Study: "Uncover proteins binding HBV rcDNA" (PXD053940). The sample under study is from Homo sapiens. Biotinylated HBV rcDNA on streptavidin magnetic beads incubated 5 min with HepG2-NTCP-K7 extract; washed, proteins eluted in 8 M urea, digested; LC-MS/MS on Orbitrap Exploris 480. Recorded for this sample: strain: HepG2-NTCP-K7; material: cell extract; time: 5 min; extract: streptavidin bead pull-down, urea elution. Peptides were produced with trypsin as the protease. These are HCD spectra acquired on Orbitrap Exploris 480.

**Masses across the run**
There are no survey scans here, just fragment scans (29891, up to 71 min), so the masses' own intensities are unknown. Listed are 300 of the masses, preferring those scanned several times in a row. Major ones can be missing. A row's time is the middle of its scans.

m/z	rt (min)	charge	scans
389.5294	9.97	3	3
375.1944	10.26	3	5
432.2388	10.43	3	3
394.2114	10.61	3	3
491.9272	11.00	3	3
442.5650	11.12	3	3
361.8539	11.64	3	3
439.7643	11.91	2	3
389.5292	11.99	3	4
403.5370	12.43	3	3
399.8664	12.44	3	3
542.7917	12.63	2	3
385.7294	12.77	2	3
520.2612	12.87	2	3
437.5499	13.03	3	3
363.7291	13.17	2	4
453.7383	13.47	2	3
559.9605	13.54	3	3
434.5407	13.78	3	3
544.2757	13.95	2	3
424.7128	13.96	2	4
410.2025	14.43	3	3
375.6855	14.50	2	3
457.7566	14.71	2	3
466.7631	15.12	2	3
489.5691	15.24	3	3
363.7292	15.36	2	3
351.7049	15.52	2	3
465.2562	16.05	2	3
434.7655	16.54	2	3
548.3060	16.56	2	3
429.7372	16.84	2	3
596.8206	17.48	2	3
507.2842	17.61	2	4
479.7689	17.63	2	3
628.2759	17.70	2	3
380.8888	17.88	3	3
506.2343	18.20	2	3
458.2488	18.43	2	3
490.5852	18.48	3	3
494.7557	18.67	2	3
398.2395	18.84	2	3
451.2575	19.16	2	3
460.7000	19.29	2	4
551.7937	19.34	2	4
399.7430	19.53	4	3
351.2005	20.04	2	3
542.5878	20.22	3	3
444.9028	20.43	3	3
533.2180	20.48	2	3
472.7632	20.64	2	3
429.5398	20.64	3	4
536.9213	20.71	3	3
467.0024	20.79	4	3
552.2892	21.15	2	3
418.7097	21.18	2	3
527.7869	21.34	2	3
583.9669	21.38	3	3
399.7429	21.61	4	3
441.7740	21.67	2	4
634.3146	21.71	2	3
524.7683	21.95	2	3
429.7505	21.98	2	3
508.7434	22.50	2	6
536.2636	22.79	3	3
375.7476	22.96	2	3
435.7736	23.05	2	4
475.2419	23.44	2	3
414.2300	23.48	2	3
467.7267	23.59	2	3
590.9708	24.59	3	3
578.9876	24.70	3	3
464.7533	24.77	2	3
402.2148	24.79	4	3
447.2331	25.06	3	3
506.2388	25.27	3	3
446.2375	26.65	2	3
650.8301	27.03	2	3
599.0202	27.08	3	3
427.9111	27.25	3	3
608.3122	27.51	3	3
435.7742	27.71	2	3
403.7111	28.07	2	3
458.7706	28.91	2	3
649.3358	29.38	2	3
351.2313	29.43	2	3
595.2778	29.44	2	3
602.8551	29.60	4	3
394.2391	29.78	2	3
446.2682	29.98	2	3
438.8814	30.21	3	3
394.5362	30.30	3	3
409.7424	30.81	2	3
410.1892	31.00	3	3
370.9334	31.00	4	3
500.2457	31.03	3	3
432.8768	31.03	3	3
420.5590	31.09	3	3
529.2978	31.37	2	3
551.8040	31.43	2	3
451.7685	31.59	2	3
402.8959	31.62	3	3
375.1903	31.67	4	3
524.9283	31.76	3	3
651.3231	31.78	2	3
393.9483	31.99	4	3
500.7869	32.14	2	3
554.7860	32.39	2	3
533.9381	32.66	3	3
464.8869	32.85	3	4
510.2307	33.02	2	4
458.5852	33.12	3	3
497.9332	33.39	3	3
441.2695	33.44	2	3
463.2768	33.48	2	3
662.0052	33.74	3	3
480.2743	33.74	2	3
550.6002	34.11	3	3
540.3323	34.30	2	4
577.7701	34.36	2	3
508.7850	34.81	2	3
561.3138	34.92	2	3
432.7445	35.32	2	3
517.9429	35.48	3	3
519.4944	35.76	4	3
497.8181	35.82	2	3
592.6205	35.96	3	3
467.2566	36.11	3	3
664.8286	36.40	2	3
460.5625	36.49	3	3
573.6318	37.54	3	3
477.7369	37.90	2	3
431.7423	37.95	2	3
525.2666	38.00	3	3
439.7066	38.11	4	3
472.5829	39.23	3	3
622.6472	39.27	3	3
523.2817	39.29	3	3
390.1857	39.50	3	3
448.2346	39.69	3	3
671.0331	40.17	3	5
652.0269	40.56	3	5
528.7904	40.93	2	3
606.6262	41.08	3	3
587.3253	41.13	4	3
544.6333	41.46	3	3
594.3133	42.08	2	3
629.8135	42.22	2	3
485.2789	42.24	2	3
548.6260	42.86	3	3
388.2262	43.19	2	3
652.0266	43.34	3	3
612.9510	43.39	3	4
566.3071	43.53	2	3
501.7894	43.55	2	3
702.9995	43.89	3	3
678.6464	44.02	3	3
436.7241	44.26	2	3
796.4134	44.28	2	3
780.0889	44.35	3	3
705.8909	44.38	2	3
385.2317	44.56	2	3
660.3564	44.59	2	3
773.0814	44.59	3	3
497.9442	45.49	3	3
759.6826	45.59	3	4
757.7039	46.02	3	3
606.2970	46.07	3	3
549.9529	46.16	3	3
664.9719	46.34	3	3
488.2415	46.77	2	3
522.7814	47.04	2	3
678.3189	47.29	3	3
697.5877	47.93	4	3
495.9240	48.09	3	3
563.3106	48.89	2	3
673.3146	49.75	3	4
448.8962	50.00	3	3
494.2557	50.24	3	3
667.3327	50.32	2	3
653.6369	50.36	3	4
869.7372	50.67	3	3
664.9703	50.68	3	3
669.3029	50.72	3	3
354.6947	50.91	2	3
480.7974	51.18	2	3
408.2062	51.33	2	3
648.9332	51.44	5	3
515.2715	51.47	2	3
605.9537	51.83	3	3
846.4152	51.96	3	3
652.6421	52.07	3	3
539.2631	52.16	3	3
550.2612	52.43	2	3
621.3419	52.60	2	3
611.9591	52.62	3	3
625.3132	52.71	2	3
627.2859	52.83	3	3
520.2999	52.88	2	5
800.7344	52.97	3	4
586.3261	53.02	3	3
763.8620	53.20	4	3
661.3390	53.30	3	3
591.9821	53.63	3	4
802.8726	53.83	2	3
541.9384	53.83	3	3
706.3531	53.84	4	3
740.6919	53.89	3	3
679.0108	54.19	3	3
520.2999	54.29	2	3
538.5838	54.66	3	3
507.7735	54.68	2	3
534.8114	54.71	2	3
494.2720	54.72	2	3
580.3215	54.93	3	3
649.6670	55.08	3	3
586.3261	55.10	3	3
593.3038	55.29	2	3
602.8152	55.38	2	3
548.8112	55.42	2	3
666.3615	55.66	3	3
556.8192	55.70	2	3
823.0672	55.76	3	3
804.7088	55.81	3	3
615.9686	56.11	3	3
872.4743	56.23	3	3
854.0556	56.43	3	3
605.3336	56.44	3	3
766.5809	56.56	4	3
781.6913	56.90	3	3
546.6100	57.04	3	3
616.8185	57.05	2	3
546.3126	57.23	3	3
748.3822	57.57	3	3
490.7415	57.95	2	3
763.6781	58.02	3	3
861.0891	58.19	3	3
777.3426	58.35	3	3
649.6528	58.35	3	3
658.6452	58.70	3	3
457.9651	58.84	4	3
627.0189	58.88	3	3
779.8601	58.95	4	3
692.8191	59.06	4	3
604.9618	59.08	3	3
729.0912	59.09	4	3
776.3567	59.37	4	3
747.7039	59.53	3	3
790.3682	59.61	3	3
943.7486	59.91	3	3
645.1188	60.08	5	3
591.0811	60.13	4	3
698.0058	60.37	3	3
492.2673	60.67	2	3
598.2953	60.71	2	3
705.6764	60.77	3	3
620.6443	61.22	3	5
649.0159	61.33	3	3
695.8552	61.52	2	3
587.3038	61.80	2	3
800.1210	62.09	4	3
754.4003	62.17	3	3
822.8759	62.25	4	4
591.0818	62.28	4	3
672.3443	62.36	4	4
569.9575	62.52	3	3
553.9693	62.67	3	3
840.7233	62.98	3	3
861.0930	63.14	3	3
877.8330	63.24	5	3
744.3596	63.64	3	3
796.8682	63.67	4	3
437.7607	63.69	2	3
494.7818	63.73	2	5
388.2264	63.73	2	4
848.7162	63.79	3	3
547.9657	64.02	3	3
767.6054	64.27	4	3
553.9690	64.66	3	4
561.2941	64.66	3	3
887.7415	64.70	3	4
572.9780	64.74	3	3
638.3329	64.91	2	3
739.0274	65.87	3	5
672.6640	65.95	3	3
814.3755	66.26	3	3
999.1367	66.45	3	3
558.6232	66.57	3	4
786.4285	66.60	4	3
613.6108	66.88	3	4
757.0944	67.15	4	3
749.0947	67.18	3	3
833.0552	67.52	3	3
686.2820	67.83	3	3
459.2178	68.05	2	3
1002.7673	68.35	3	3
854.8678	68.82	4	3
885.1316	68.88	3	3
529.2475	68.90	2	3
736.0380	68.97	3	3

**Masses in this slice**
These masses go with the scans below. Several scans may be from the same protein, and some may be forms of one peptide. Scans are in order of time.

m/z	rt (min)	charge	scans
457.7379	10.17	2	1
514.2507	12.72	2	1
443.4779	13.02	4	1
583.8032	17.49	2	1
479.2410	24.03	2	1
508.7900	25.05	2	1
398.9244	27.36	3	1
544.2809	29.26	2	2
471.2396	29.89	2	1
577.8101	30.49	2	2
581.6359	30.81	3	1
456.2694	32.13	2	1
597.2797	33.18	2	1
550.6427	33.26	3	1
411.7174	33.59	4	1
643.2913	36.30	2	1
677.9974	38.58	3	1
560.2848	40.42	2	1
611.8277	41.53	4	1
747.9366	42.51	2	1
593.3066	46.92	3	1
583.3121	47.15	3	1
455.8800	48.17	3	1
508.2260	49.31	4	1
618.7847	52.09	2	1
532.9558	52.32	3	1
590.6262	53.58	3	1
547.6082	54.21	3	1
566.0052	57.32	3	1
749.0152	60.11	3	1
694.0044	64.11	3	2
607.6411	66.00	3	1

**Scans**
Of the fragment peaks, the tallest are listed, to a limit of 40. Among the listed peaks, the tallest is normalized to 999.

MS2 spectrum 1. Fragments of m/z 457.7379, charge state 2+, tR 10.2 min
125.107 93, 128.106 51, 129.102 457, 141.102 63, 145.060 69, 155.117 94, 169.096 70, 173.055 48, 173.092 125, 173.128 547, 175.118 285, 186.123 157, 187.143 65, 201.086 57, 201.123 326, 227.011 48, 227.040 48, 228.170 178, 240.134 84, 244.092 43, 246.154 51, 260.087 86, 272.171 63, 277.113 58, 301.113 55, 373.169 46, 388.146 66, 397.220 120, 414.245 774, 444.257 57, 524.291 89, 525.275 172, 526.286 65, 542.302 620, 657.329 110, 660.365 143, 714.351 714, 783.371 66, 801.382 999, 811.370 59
Annotated peaks: 801.382 -> y8, 414.245 -> y4, 714.351 -> y7, 542.302 -> y5, 173.128 -> a2, 201.123 -> b2, 175.118 -> y1, 525.275 -> y5-NH3, 397.220 -> y4-NH3, 657.329 -> y6, 260.087 -> int(SGD), 240.134 -> b3-H2O, 169.096 -> int(PA), 145.060 -> int(SG), 388.146 -> int(SGDQ), 783.371 -> y8-H2O, 141.102 -> int(PA-CO), 301.113 -> int(GDQ), 246.154 -> y2, 173.055 -> int(GD), 373.169 -> b4, 244.092 -> int(DQ)
Possible identities:
1. LSGDQPAAR	99%

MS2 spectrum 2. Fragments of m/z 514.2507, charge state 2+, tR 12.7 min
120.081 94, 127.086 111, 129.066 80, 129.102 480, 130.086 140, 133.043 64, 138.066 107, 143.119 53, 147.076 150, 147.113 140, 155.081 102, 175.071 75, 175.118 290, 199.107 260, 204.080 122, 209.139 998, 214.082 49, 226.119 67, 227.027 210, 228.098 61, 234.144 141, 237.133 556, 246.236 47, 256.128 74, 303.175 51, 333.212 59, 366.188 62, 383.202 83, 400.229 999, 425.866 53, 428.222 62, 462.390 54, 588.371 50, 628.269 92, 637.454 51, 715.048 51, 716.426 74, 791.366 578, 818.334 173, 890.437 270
Annotated peaks: 400.229 -> y3, 209.139 -> a2, 791.366 -> y6, 237.133 -> b2, 175.118 -> y1, 890.437 -> y7, 120.081 -> F immonium, 628.269 -> b5, 383.202 -> y3-NH3, 226.119 -> int(PQ), 366.188 -> b3-H2O, 303.175 -> y2
Possible identities:
1. HVFEDPQR	99%

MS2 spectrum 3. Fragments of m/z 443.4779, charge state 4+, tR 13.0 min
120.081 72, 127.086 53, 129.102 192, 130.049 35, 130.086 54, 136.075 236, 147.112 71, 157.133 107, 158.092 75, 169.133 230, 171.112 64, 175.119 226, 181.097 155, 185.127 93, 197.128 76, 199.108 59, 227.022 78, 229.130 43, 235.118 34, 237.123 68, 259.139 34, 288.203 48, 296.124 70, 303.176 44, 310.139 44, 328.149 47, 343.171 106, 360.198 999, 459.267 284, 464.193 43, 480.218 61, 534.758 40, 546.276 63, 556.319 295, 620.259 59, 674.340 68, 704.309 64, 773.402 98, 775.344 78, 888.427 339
Annotated peaks: 360.198 -> y4, 888.427 -> b8, 556.319 -> y6, 459.267 -> y5, 169.133 -> int(PV-CO), 175.119 -> y1, 181.097 -> int(PT-H2O), 157.133 -> a2, 343.171 -> y4-NH3, 773.402 -> b7, 185.127 -> b2, 197.128 -> int(PV), 158.092 -> y1-NH3, 674.340 -> b6, 171.112 -> int(PT-CO), 546.276 -> b5, 480.218 -> int(HQVD), 199.108 -> int(PT), 328.149 -> int(PTE), 303.176 -> y3, 310.139 -> int(PTE-H2O), 229.130 -> y2-NH3, 534.758 -> b10-H2O^2+
Possible identities:
1. IASHHQVDPTEPVGGAR	99%

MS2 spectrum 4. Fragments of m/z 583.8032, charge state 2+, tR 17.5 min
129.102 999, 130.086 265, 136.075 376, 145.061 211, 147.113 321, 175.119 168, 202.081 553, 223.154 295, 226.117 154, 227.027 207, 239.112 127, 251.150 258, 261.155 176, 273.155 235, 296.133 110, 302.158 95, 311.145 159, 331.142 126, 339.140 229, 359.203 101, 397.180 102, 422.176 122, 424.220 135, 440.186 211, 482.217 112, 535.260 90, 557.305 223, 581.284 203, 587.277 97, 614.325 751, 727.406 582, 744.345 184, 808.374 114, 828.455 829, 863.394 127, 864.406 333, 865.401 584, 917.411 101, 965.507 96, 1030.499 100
Annotated peaks: 828.455 -> y8, 614.325 -> y6, 727.406 -> y7, 202.081 -> b2, 339.140 -> b3, 557.305 -> y5, 440.186 -> b4, 175.119 -> y1, 311.145 -> a3, 239.112 -> int(HT), 422.176 -> b4-H2O, 359.203 -> y3, 965.507 -> y9, 535.260 -> b5-H2O
Possible identities:
1. [+43.0058]-SAHTLGPTPSR	90%

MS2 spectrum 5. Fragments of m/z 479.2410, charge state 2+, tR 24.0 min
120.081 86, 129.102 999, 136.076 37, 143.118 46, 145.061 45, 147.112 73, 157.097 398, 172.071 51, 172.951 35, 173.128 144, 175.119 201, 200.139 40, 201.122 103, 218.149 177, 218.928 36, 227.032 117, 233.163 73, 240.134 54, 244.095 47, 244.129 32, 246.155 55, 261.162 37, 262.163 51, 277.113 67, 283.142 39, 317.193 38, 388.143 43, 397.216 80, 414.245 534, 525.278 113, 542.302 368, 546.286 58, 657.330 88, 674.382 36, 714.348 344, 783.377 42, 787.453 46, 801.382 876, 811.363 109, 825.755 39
Relative to scan 1, this peptide measures about 43.01 Da heavier. Shared peaks include that scan's y1, y2, y4, y5, y6, y7 and y8. Shifted by that mass: that scan's b2 to 244.129.
Annotated peaks: 129.102 -> a1, 801.382 -> y8, 414.245 -> y4, 157.097 -> b1, 542.302 -> y5, 714.348 -> y7, 175.119 -> y1, 525.278 -> y5-NH3, 657.330 -> y6, 397.216 -> y4-NH3, 246.155 -> y2, 240.134 -> int(PAA), 145.061 -> int(SG), 388.143 -> int(SGDQ), 283.142 -> b3-H2O, 317.193 -> y3, 244.129 -> b2
Possible identities:
1. [+43.0058]-LSGDQPAAR	90%

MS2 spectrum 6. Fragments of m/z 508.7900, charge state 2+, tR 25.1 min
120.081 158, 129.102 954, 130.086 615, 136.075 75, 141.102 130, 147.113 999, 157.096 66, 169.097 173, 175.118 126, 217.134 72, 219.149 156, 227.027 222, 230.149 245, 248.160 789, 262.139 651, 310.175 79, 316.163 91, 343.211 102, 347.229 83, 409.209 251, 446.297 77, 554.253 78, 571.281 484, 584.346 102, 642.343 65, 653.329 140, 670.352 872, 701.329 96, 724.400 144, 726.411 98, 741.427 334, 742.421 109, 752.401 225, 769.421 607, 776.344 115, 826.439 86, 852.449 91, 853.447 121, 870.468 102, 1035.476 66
Annotated peaks: 147.113 -> y1, 129.102 -> a1, 670.352 -> b5, 248.160 -> y2, 130.086 -> y1-NH3, 769.421 -> b6, 571.281 -> b4, 741.427 -> a6, 230.149 -> y2-H2O, 653.329 -> b5-NH3, 853.447 -> b7-NH3, 870.468 -> b7, 852.449 -> b7-H2O, 347.229 -> y3, 554.253 -> b4-NH3, 446.297 -> y4, 157.096 -> b1
Possible identities:
1. [+43.0058]-LREEVVTK	90%

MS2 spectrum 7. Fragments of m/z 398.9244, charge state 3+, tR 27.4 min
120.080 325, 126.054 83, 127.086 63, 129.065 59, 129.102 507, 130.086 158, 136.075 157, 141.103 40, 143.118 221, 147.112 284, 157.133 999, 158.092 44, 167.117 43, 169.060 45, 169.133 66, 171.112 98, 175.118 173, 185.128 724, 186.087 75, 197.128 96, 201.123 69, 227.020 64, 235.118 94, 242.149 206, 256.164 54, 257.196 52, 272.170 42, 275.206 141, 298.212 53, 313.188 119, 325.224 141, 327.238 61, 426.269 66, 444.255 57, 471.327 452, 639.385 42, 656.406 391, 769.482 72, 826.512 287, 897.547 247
Annotated peaks: 157.133 -> a2, 185.128 -> b2, 129.102 -> y1-H2O, 471.327 -> y4, 656.406 -> y6, 826.512 -> y8, 147.112 -> y1, 897.547 -> y9, 143.118 -> int(GI-CO), 242.149 -> int(LAG), 130.086 -> y1-NH3, 325.224 -> int(PVK), 275.206 -> y2, 313.188 -> int(ALAG), 171.112 -> int(GI), 197.128 -> int(PV), 186.087 -> int(GQ), 426.269 -> b5, 169.133 -> int(PV-CO), 129.065 -> int(AG), 256.164 -> int(ALA), 298.212 -> b3, 257.196 -> y2-H2O, 158.092 -> int(GQ-CO), 167.117 -> b2-H2O, 639.385 -> y6-NH3
Possible identities:
1. LALAGIGQPVKK	99%

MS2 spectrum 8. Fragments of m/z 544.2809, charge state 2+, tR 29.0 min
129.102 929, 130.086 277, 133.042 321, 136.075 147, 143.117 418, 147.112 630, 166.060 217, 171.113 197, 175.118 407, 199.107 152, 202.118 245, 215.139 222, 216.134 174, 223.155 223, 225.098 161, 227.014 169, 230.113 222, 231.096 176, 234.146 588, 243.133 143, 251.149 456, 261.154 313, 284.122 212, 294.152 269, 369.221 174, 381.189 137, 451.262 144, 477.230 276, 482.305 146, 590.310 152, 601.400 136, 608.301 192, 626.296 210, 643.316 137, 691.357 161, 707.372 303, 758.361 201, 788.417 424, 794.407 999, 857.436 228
Annotated peaks: 794.407 -> y7, 129.102 -> a1, 147.112 -> y1, 234.146 -> y2, 133.042 -> C(cam) immonium, 707.372 -> y6, 130.086 -> y1-NH3, 294.152 -> b2, 608.301 -> y5, 216.134 -> y2-H2O, 381.189 -> b3
Possible identities:
1. [+43.0058]-LHSVC[+57.0215]TLSK	85%

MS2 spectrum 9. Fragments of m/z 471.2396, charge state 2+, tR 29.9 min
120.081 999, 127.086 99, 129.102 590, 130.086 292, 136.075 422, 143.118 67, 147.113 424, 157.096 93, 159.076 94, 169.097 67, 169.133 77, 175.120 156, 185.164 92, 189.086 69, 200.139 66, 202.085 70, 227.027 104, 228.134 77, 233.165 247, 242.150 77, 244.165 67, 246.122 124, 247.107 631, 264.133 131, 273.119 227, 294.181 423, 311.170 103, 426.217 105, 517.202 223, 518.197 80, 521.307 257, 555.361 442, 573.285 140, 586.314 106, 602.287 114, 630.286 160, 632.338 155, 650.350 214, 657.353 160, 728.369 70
Annotated peaks: 120.081 -> F immonium, 129.102 -> y1-H2O, 147.113 -> y1, 294.181 -> y2, 136.075 -> Y immonium, 130.086 -> y1-NH3, 521.307 -> y5, 517.202 -> b5-H2O, 650.350 -> y6, 630.286 -> b6-H2O, 632.338 -> y6-H2O, 264.133 -> a2, 518.197 -> b5-NH3, 228.134 -> int(GGI)
Possible identities:
1. QYEGGIFK	99%

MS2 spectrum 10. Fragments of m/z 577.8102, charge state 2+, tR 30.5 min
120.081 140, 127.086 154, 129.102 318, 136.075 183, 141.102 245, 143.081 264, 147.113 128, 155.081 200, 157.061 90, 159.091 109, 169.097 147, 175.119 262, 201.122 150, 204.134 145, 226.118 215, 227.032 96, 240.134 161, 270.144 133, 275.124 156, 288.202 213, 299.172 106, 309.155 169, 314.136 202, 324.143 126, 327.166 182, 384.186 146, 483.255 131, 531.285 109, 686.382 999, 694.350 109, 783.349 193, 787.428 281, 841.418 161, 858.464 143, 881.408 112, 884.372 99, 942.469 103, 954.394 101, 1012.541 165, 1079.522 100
Annotated peaks: 686.382 -> y7, 129.102 -> y1-H2O, 787.428 -> y8, 143.081 -> b1, 226.118 -> int(GPA), 327.166 -> int(GPAT), 1012.541 -> y11, 384.186 -> int(PSAQ), 204.134 -> y2, 858.464 -> y9, 270.144 -> int(PAT), 483.255 -> int(PSAQV), 147.113 -> y1, 299.172 -> int(AQV)
Possible identities:
1. [+43.0058]-VGPATPSAQVGK	85%

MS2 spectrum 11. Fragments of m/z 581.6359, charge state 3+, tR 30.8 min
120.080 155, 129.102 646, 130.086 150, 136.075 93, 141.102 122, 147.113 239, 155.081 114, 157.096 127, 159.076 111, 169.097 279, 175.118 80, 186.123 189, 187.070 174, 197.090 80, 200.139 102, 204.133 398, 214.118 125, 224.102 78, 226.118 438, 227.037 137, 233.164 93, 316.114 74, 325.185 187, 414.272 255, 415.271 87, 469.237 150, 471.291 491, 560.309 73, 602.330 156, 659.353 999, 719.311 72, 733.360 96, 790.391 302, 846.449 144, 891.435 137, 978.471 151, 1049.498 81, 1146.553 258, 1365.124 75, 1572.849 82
Annotated peaks: 659.353 -> y7, 129.102 -> y1-H2O, 471.291 -> y5, 226.118 -> int(PQ), 204.133 -> y2, 790.391 -> y8, 169.097 -> int(PA), 1146.553 -> y12, 414.272 -> y4, 147.113 -> y1, 186.123 -> y2-H2O, 325.185 -> int(PQV), 602.330 -> y6, 978.471 -> y10, 130.086 -> y1-NH3, 469.237 -> b4, 891.435 -> y9, 214.118 -> a2, 141.102 -> int(PA-CO), 155.081 -> int(GP), 159.076 -> int(AS), 1049.498 -> y11, 224.102 -> b2-H2O
Possible identities:
1. [+57.0215]-SPQVKPASTMGMGPLGK	75%

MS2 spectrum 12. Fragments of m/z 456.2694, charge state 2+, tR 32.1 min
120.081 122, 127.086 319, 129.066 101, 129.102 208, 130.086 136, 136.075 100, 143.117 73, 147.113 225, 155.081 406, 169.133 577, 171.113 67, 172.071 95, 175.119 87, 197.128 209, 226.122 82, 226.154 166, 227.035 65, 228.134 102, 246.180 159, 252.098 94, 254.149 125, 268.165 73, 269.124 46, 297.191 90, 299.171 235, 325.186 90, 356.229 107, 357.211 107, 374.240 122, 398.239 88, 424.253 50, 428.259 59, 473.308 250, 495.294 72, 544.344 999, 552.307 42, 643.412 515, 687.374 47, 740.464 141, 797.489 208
Annotated peaks: 544.344 -> y5, 169.133 -> int(PV-CO), 643.412 -> y6, 155.081 -> int(GP), 127.086 -> int(GP-CO), 473.308 -> y4, 299.171 -> int(AVQ), 147.113 -> y1, 197.128 -> int(PV), 797.489 -> y8, 129.102 -> y1-H2O, 246.180 -> y2, 740.464 -> y7, 130.086 -> y1-NH3, 254.149 -> int(GPV), 374.240 -> y3, 356.229 -> y3-H2O, 357.211 -> y3-NH3, 228.134 -> int(VQ), 172.071 -> b2, 325.186 -> int(GPVA), 398.239 -> int(VAVQ), 143.117 -> int(VA-CO), 268.165 -> int(PVA), 495.294 -> int(PVAVQ), 171.113 -> int(VA), 269.124 -> b3
Possible identities:
1. [+43.0058]-AGPVAVQVK	90%

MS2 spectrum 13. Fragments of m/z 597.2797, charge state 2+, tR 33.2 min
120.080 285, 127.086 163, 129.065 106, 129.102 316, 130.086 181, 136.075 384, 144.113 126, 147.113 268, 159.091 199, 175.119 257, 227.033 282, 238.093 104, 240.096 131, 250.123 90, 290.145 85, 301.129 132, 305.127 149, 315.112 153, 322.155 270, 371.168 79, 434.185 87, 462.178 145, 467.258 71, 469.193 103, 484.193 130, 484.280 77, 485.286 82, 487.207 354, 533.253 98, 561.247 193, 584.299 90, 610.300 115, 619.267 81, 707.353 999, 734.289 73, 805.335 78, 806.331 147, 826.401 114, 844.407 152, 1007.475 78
Annotated peaks: 707.353 -> y6, 136.075 -> Y immonium, 487.207 -> b3, 129.102 -> y1-H2O, 120.080 -> F immonium, 322.155 -> a2, 147.113 -> y1, 159.091 -> W immonium, 561.247 -> int(PGC[+57.0215]FV), 130.086 -> y1-NH3, 315.112 -> int(PGC[+57.0215]), 844.407 -> y7, 462.178 -> int(PGC[+57.0215]F), 301.129 -> int(YH), 610.300 -> y5, 469.193 -> b3-H2O, 1007.475 -> y8
Possible identities:
1. WYHPGC[+57.0215]FVK	99%

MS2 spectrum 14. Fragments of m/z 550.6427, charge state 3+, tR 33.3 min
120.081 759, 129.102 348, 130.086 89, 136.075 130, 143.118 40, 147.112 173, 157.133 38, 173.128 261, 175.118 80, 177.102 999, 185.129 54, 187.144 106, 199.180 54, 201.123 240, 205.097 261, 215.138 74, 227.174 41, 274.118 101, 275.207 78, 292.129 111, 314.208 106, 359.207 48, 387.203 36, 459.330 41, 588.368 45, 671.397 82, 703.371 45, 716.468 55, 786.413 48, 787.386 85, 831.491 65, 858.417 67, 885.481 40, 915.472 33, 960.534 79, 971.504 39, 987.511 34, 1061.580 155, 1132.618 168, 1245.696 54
Annotated peaks: 177.102 -> a2, 120.081 -> F immonium, 129.102 -> y1-H2O, 173.128 -> int(SL-CO), 205.097 -> b2, 201.123 -> int(SL), 147.112 -> y1, 1132.618 -> y10, 1061.580 -> y9, 292.129 -> b3, 314.208 -> int(SLL), 274.118 -> b3-H2O, 130.086 -> y1-NH3, 960.534 -> y8, 275.207 -> y2, 831.491 -> y7, 716.468 -> y6, 199.180 -> int(LL-CO), 185.129 -> int(LA), 1245.696 -> y11, 588.368 -> y5, 227.174 -> int(LL), 459.330 -> y4, 157.133 -> int(LA-CO), 387.203 -> b4-H2O
Possible identities:
1. GFSLLATEDKEALKK	99%

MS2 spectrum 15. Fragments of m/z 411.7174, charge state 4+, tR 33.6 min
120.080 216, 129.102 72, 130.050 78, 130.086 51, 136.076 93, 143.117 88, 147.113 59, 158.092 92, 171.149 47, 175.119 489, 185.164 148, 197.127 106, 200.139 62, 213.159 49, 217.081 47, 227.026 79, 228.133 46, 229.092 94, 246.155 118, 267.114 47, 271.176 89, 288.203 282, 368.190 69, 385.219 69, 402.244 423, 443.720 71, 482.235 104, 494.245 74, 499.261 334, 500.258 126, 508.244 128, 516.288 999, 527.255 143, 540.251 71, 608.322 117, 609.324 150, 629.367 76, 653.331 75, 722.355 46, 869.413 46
Annotated peaks: 516.288 -> y4, 175.119 -> y1, 402.244 -> y3, 499.261 -> y4-NH3, 288.203 -> y2, 508.244 -> b8^2+, 229.092 -> int(NN), 158.092 -> y1-NH3, 271.176 -> y2-NH3, 629.367 -> y5, 653.331 -> b5-NH3, 540.251 -> b4-NH3, 443.720 -> b7^2+, 385.219 -> y3-NH3, 200.139 -> int(IN-CO), 217.081 -> int(SE), 228.133 -> int(IN), 869.413 -> b7-NH3
Possible identities:
1. RRDELSEEINNLR	99%

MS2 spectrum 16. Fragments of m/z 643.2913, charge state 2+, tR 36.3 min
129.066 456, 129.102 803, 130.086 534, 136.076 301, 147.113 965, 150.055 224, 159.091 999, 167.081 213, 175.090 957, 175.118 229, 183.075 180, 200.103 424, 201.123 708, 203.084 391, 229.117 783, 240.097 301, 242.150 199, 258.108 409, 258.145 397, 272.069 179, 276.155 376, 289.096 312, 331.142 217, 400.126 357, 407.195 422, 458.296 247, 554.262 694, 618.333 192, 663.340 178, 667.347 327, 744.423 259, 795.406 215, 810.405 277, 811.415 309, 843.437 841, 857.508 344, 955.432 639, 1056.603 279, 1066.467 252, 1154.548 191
Annotated peaks: 147.113 -> y1, 175.090 -> a2, 129.102 -> y1-H2O, 554.262 -> y4, 955.432 -> y7, 130.086 -> y1-NH3, 407.195 -> y3, 258.145 -> y2-H2O, 203.084 -> b2, 276.155 -> y2, 667.347 -> y5, 1066.467 -> y8-NH3, 331.142 -> b3, 795.406 -> y6
Possible identities:
1. MAQC[+57.0215]QIFMEK	99%

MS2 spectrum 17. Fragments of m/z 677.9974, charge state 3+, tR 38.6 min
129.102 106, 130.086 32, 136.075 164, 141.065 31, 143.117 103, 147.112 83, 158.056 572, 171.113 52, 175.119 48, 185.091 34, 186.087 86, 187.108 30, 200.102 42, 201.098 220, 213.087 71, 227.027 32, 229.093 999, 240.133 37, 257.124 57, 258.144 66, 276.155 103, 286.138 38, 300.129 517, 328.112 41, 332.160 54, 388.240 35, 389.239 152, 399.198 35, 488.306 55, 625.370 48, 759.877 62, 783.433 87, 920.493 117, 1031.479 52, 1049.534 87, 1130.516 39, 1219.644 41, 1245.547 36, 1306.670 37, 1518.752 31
Annotated peaks: 229.093 -> b3, 158.056 -> b2, 300.129 -> b4, 201.098 -> a3, 389.239 -> y3, 920.493 -> y8, 129.102 -> y1-H2O, 276.155 -> y2, 143.117 -> int(AV-CO), 783.433 -> y7, 1049.534 -> y9, 147.112 -> y1, 213.087 -> int(DP), 258.144 -> y2-H2O, 759.877 -> y14^2+, 488.306 -> y4, 171.113 -> int(AV), 625.370 -> y5, 200.102 -> int(GAA), 328.112 -> int(DPD), 1219.644 -> y11, 286.138 -> int(AVD), 1306.670 -> y12, 399.198 -> b5, 185.091 -> int(DP-CO), 130.086 -> y1-NH3, 1518.752 -> y14
Possible identities:
1. [+43.0058]-GGAAVDPDSGLEHSAHVLEK	90%

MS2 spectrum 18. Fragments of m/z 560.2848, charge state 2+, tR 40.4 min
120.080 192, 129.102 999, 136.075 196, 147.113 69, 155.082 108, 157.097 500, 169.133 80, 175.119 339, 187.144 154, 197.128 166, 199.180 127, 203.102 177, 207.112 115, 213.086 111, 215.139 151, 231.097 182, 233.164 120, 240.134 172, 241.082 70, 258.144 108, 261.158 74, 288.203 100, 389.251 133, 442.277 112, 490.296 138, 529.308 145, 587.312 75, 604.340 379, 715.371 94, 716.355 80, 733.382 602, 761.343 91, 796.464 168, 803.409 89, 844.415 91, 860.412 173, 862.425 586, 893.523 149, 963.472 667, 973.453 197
Annotated peaks: 129.102 -> a1, 963.472 -> y8, 733.382 -> y6, 862.425 -> y7, 157.097 -> b1, 604.340 -> y5, 175.119 -> y1, 231.097 -> int(TE), 203.102 -> int(TT), 240.134 -> b2-H2O, 197.128 -> int(TL-H2O), 187.144 -> int(TL-CO), 215.139 -> int(TL), 490.296 -> y4, 389.251 -> y3, 213.086 -> int(TE-H2O), 258.144 -> b2, 288.203 -> y2, 715.371 -> y6-H2O, 844.415 -> y7-H2O, 716.355 -> y6-NH3, 587.312 -> y5-NH3
Possible identities:
1. [+43.0058]-LTEENTTLR	90%

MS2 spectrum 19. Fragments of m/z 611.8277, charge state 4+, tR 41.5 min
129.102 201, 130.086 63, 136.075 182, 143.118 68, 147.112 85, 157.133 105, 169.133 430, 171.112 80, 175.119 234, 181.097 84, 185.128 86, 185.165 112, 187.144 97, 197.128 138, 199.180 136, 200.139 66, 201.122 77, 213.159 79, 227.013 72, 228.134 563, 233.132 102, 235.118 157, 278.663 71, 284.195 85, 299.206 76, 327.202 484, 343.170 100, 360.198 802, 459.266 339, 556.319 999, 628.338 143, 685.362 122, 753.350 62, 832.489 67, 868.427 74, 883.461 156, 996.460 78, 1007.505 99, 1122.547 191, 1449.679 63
Annotated peaks: 556.319 -> y6, 360.198 -> y4, 228.134 -> b2, 327.202 -> b3, 169.133 -> int(PV-CO), 459.266 -> y5, 175.119 -> y1, 235.118 -> int(PH), 883.461 -> y9, 197.128 -> int(PV), 685.362 -> y7, 185.165 -> int(LV-CO), 157.133 -> int(IA-CO), 343.170 -> y4-NH3, 185.128 -> int(IA), 213.159 -> int(LV), 299.206 -> a3, 278.663 -> y6^2+, 200.139 -> a2
Possible identities:
1. [+43.0058]-ALVLPHIASHHQVDPTEPVGGAR	40%

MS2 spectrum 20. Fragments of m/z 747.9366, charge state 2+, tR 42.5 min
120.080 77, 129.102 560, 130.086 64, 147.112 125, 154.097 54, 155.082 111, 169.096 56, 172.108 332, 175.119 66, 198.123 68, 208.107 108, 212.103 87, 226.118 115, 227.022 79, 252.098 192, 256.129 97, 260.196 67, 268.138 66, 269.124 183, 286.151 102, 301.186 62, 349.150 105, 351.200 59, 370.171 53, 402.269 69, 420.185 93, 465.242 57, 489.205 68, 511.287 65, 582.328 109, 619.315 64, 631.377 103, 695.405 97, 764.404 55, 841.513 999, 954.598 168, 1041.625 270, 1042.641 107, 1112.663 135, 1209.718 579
Annotated peaks: 841.513 -> y8, 1209.718 -> y12, 129.102 -> y1-H2O, 172.108 -> b1, 1041.625 -> y10, 269.124 -> b2-NH3, 954.598 -> y9, 1112.663 -> y11, 147.112 -> y1, 631.377 -> y6, 286.151 -> b2, 256.129 -> int(PAS), 212.103 -> int(NP), 402.269 -> y4, 260.196 -> y2, 268.138 -> b2-H2O, 511.287 -> int(PLTQA), 130.086 -> y1-NH3, 169.096 -> int(PA), 370.171 -> int(NPAS)
Possible identities:
1. [+43.0058]-KNPASLPLTQAALK	70%
2. K[+43.0058]NPASLPLTQAALK	20%

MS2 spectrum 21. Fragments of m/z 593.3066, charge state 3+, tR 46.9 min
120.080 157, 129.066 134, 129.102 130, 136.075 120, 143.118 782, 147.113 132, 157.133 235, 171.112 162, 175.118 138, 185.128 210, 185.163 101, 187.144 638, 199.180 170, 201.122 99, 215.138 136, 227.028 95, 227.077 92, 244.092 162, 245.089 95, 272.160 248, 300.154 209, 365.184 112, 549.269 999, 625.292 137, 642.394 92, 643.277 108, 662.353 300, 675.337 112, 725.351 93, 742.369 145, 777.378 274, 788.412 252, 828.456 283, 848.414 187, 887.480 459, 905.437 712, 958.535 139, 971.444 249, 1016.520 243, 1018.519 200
Annotated peaks: 549.269 -> y5, 143.118 -> int(LG-CO), 905.437 -> y9, 662.353 -> y6, 777.378 -> y7, 272.160 -> b3, 157.133 -> a2, 185.128 -> b2, 300.154 -> int(ADL), 1018.519 -> y10, 848.414 -> y8, 171.112 -> int(LG), 244.092 -> int(GAD), 742.369 -> b8-H2O, 129.066 -> int(GA), 147.113 -> y1, 129.102 -> y1-H2O, 365.184 -> y3
Possible identities:
1. LASTNSSVLGADLPSSMK	99%

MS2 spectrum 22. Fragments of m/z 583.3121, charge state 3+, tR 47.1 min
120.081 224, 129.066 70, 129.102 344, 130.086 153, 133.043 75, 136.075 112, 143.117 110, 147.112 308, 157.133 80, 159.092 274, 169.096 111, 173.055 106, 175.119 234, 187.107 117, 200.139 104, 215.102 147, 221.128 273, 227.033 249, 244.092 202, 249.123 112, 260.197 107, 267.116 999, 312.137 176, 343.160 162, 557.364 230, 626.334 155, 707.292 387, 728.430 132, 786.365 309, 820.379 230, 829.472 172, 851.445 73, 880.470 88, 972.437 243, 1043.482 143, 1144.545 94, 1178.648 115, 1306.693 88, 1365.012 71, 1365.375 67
Annotated peaks: 707.292 -> b6, 129.102 -> y1-H2O, 147.112 -> y1, 557.364 -> y5, 820.379 -> b7, 829.472 -> y8, 343.160 -> b3, 130.086 -> y1-NH3, 215.102 -> b2, 728.430 -> y7, 187.107 -> a2, 260.197 -> y2, 1306.693 -> y12
Possible identities:
1. VDQVQDIVTGNPTVIK with a sodium ion in place of a proton (+21.982 Da) (unlocalised)	90%

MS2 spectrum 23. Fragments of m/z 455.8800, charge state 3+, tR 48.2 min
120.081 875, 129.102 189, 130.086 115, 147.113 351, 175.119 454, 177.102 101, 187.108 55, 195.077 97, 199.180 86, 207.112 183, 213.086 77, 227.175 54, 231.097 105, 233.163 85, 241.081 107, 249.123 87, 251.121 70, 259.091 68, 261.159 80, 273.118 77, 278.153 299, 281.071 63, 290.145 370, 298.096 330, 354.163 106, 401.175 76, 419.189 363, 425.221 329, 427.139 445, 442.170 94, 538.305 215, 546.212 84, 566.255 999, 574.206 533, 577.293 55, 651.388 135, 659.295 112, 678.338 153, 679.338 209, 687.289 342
Annotated peaks: 566.255 -> y4, 120.081 -> F immonium, 574.206 -> b4, 175.119 -> y1, 427.139 -> b3, 290.145 -> y2, 419.189 -> y3, 687.289 -> b5, 298.096 -> b2, 679.338 -> y5, 659.295 -> a5, 199.180 -> int(LI-CO), 233.163 -> int(FL-CO), 546.212 -> a4, 261.159 -> int(FL), 273.118 -> y2-NH3, 401.175 -> y3-H2O, 227.175 -> int(LI)
Possible identities:
1. C[+57.0215]HEFLIFEDR	99%

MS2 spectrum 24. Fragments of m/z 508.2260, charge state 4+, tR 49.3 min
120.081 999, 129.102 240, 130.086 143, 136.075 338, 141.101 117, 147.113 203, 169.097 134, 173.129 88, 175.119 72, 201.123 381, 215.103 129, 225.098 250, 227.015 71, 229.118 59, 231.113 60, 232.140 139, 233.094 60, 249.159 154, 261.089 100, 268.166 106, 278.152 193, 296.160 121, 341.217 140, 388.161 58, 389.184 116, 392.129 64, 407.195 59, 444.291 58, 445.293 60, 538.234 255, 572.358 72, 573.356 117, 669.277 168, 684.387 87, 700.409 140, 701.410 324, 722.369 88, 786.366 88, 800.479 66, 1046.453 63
Annotated peaks: 120.081 -> F immonium, 136.075 -> Y immonium, 538.234 -> y4, 225.098 -> b2, 129.102 -> y1-H2O, 147.113 -> y1, 278.152 -> y2, 669.277 -> y5, 130.086 -> y1-NH3, 169.097 -> int(PA), 141.101 -> int(PA-CO), 389.184 -> y3-H2O, 261.089 -> int(ME), 392.129 -> int(MME), 1046.453 -> b8, 233.094 -> int(ME-CO), 407.195 -> y3, 388.161 -> b3
Possible identities:
1. SHYLMHNYPAFMMEMK	99%

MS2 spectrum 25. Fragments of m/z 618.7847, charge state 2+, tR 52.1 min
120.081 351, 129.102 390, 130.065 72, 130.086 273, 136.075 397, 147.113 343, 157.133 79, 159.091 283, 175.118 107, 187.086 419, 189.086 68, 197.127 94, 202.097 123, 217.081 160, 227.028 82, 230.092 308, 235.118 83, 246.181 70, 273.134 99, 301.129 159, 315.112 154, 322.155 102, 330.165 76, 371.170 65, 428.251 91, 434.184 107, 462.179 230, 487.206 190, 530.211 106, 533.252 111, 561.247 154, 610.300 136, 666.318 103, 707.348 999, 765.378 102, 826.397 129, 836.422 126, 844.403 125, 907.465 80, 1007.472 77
Relative to scan 13, this peptide measures about 43.01 Da heavier. Shared peaks include scan 13's y1, y5, y6, y7 and y8. Moved by the same mass: scan 13's b3 to 530.211.
Annotated peaks: 707.348 -> y6, 136.075 -> Y immonium, 129.102 -> y1-H2O, 120.081 -> F immonium, 147.113 -> y1, 230.092 -> b1, 159.091 -> W immonium, 130.086 -> y1-NH3, 462.179 -> int(PGC[+57.0215]F), 301.129 -> int(YH), 315.112 -> int(PGC[+57.0215]), 561.247 -> int(PGC[+57.0215]FV), 610.300 -> y5, 844.403 -> y7, 202.097 -> a1, 530.211 -> b3, 273.134 -> int(YH-CO), 235.118 -> int(HP), 1007.472 -> y8, 246.181 -> y2
Possible identities:
1. [+43.0058]-WYHPGC[+57.0215]FVK	90%

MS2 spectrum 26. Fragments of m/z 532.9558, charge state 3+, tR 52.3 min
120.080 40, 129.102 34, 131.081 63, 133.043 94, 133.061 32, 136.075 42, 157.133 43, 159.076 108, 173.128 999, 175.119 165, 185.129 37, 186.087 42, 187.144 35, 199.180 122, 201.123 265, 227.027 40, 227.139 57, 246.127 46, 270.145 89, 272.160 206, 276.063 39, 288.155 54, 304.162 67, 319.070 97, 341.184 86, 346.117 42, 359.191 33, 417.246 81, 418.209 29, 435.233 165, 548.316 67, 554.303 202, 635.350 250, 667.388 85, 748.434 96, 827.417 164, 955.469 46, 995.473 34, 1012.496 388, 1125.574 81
Annotated peaks: 173.128 -> a2, 1012.496 -> y8, 201.123 -> b2, 272.160 -> int(LSA), 554.303 -> y4, 175.119 -> y1, 827.417 -> y6, 159.076 -> int(SA), 133.043 -> C(cam) immonium, 270.145 -> b3-H2O, 341.184 -> b4-H2O, 667.388 -> y5, 417.246 -> y3, 1125.574 -> y9, 304.162 -> y2, 131.081 -> int(SA-CO), 288.155 -> b3, 955.469 -> y7, 157.133 -> int(AL-CO), 186.087 -> int(GQ), 346.117 -> int(GQC[+57.0215]), 185.129 -> int(AL), 995.473 -> y8-NH3, 359.191 -> b4
Possible identities:
1. SLSALIGQC[+57.0215]IHIER	99%

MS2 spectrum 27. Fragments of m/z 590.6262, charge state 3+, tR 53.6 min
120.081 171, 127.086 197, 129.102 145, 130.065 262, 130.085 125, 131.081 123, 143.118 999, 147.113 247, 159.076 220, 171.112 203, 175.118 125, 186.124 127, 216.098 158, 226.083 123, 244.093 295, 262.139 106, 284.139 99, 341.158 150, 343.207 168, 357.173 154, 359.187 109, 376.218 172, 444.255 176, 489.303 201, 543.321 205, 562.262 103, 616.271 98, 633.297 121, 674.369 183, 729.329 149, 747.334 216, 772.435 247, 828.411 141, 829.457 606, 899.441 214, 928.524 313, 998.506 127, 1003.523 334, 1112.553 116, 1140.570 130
Annotated peaks: 143.118 -> a2, 147.113 -> y1, 899.441 -> y7, 171.112 -> b2, 129.102 -> y1-H2O, 998.506 -> y8, 130.085 -> y1-NH3, 1112.553 -> y9, 262.139 -> y2
Possible identities:
1. GLNELMNVC[+57.0215]QHVLDK	90%

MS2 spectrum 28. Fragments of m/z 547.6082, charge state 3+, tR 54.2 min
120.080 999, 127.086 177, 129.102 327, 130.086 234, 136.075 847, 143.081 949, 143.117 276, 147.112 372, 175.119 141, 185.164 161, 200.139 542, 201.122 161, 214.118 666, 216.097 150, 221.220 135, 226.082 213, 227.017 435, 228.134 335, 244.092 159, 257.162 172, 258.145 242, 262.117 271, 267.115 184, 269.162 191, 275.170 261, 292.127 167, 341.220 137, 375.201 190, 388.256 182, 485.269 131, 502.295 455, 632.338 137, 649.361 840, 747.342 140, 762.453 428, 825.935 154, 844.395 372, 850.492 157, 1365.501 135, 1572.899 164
Annotated peaks: 120.080 -> F immonium, 143.081 -> b2, 136.075 -> Y immonium, 649.361 -> y5, 214.118 -> b3, 200.139 -> int(NL-CO), 502.295 -> y4, 762.453 -> y6, 147.112 -> y1, 228.134 -> int(NL), 129.102 -> y1-H2O, 262.117 -> int(FN), 275.170 -> y2, 258.145 -> y2-NH3, 130.086 -> y1-NH3, 226.082 -> int(NE-H2O), 375.201 -> int(LFN), 388.256 -> y3, 257.162 -> y2-H2O, 292.127 -> int(YQ), 244.092 -> int(NE), 216.097 -> int(NE-CO), 632.338 -> y5-NH3, 485.269 -> y4-NH3
Possible identities:
1. AAAMYQNELFNLQK	99%

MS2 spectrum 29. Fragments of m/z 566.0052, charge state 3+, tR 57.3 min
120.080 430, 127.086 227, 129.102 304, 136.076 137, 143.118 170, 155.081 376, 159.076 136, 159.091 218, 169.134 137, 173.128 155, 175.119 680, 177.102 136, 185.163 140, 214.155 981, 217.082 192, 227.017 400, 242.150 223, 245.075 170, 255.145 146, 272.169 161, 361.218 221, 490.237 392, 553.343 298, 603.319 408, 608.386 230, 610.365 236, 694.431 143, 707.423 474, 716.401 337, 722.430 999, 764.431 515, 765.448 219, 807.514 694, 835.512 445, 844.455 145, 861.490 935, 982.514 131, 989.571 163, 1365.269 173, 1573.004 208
Annotated peaks: 722.430 -> b6, 861.490 -> y9, 807.514 -> a7, 175.119 -> y1, 764.431 -> y8, 707.423 -> y7, 835.512 -> b7, 155.081 -> int(PG), 553.343 -> y5, 610.365 -> y6, 608.386 -> b5, 127.086 -> int(PG-CO), 272.169 -> y2, 255.145 -> y2-NH3, 694.431 -> a6
Possible identities:
1. [+43.0058]-VRPVLNLPGPGPALPR	60%

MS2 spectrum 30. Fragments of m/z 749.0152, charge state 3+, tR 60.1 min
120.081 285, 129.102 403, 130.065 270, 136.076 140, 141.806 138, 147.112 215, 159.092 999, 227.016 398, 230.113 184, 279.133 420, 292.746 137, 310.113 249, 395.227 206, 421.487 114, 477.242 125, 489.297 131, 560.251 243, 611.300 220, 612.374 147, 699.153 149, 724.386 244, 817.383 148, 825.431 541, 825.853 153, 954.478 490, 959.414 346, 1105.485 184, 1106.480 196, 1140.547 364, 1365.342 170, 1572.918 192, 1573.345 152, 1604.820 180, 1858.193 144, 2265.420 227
Annotated peaks: 159.092 -> W immonium, 825.431 -> y7, 954.478 -> y8, 129.102 -> y1-H2O, 1140.547 -> y9, 959.414 -> b8-H2O, 120.081 -> F immonium, 310.113 -> b2, 724.386 -> y6, 560.251 -> b4, 611.300 -> y5, 147.112 -> y1, 395.227 -> y3, 1106.480 -> b9 isotope, 1105.485 -> b9, 230.113 -> int(TQ)
Possible identities:
1. [+43.0058]-EHIHMNATQWETLTDFTK	80%

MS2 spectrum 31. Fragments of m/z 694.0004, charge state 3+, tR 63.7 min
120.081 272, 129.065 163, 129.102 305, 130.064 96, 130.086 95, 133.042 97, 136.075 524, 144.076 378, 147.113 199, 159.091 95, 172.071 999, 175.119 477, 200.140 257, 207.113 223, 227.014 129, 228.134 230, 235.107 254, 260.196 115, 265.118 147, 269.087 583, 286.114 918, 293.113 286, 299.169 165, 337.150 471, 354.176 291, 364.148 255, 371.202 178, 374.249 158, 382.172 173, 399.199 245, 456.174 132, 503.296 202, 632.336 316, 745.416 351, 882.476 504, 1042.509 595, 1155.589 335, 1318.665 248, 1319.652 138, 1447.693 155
Annotated peaks: 172.071 -> b1, 286.114 -> b2, 1042.509 -> y8, 269.087 -> b2-NH3, 136.075 -> Y immonium, 882.476 -> y7, 175.119 -> y1, 144.076 -> a1, 745.416 -> y6, 1155.589 -> y9, 632.336 -> y5, 293.113 -> int(YE), 200.140 -> int(AK), 364.148 -> int(AYE), 235.107 -> int(AY), 1318.665 -> y10, 399.199 -> b3, 228.134 -> int(NI), 207.113 -> int(AY-CO), 503.296 -> y4, 371.202 -> a3, 382.172 -> b3-NH3, 299.169 -> int(NIA), 374.249 -> y3, 1447.693 -> y11, 265.118 -> int(YE-CO), 456.174 -> int(YEY), 133.042 -> C(cam) immonium
Possible identities:
1. [+43.0058]-QNIAYEYLC[+57.0215]HLEEAKR	90%

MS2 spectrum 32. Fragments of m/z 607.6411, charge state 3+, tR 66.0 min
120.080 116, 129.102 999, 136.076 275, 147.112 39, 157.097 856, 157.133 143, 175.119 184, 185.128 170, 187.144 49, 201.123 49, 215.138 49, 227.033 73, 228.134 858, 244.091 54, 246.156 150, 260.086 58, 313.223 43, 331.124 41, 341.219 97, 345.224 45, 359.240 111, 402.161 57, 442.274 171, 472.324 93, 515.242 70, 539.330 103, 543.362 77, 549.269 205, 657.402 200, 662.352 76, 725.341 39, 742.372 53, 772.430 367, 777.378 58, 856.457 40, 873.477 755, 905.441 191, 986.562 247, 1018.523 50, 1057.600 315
Annotated peaks: 129.102 -> a1, 228.134 -> b2, 157.097 -> b1, 549.269 -> y5, 905.441 -> y9, 341.219 -> int(VLGA), 662.352 -> y6, 777.378 -> y7, 244.091 -> int(GAD), 1018.523 -> y10, 147.112 -> y1
Possible identities:
1. [+43.0058]-LASTNSSVLGADLPSSMK	40%

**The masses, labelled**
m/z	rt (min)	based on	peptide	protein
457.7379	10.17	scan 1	LSGDQPAAR	TCOF1
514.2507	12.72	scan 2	HVFEDPQR	PEG10
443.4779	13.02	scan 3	IASHHQVDPTEPVGGAR	PEG10
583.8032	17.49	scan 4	[+43.0058]-SAHTLGPTPSR	TCOF1
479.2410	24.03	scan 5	[+43.0058]-LSGDQPAAR	TCOF1
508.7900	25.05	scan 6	[+43.0058]-LREEVVTK	IQGAP2
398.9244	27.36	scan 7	LALAGIGQPVKK	TPX2
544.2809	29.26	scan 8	[+43.0058]-LHSVC[+57.0215]TLSK	UMPS
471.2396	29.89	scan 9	QYEGGIFK	UMPS
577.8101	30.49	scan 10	[+43.0058]-VGPATPSAQVGK	TCOF1
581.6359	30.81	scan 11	[+57.0215]-SPQVKPASTMGMGPLGK (uncertain)	TCOF1, if the peptide is right
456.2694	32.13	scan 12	[+43.0058]-AGPVAVQVK	TCOF1
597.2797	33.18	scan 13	WYHPGC[+57.0215]FVK	PARP1
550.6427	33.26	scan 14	GFSLLATEDKEALKK	PARP1
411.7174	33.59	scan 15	RRDELSEEINNLR	PEG10
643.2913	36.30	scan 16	MAQC[+57.0215]QIFMEK	PEG10
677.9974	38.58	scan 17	[+43.0058]-GGAAVDPDSGLEHSAHVLEK	PARP1
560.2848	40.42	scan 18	[+43.0058]-LTEENTTLR	PEG10
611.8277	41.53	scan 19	[+43.0058]-ALVLPHIASHHQVDPTEPVGGAR (only a guess)	PEG10, if the peptide is right
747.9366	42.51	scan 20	[+43.0058]-KNPASLPLTQAALK (site uncertain)	TCOF1
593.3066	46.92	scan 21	LASTNSSVLGADLPSSMK	TCOF1
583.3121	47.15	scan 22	VDQVQDIVTGNPTVIK plus a sodium ion in place of a proton (+21.982 Da), site not determined	IQGAP2
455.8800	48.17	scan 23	C[+57.0215]HEFLIFEDR	UMPS
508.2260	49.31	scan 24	SHYLMHNYPAFMMEMK	PEG10
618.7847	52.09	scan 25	[+43.0058]-WYHPGC[+57.0215]FVK	PARP1
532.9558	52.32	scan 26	SLSALIGQC[+57.0215]IHIER	PEG10
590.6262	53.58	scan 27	GLNELMNVC[+57.0215]QHVLDK	POLR1D
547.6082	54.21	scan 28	AAAMYQNELFNLQK	IQGAP2
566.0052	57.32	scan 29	[+43.0058]-VRPVLNLPGPGPALPR (uncertain)	MISP3, if the peptide is right
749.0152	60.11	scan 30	[+43.0058]-EHIHMNATQWETLTDFTK (uncertain)	KIN, if the peptide is right
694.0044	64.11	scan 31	[+43.0058]-QNIAYEYLC[+57.0215]HLEEAKR	IQGAP2
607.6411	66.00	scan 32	[+43.0058]-LASTNSSVLGADLPSSMK (only a guess)	TCOF1, if the peptide is right

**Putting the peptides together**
- Scans 1, 4, 5, 10, 12, 20 and 21: 6 peptides of Treacle protein (TCOF1, Q13428). These scans cover residues 105-122, 529-540, 592-600, 1065-1078, 1168-1178 and 1349-1357 of its 1488 residues. Scans 11 and 32 may belong here too.
- Scans 2, 3, 15, 16, 18, 24 and 26: 7 peptides of Retrotransposon-derived protein PEG10 (PEG10, Q86TG7). These scans cover residues 5-17, 37-45, 97-106, 140-163, 226-239 and 262-278 of its 708 residues. Scan 19 may belong here too.
- Scans 6, 22, 28 and 31: 4 peptides of Ras GTPase-activating-like protein IQGAP2 (IQGAP2, Q13576). These scans cover residues 34-49, 340-353, 807-814 and 951-966 of its 1575 residues.
- Scans 8, 9 and 23: 3 peptides of Uridine 5'-monophosphate synthase (UMPS, P11172). These scans cover residues 170-178, 304-313 and 325-332 of its 480 residues.
- Scans 13, 14, 17 and 25: 3 peptides of Poly [ADP-ribose] polymerase 1 (PARP1, P09874). These scans cover residues 157-165, 183-197 and 529-548 of its 1014 residues.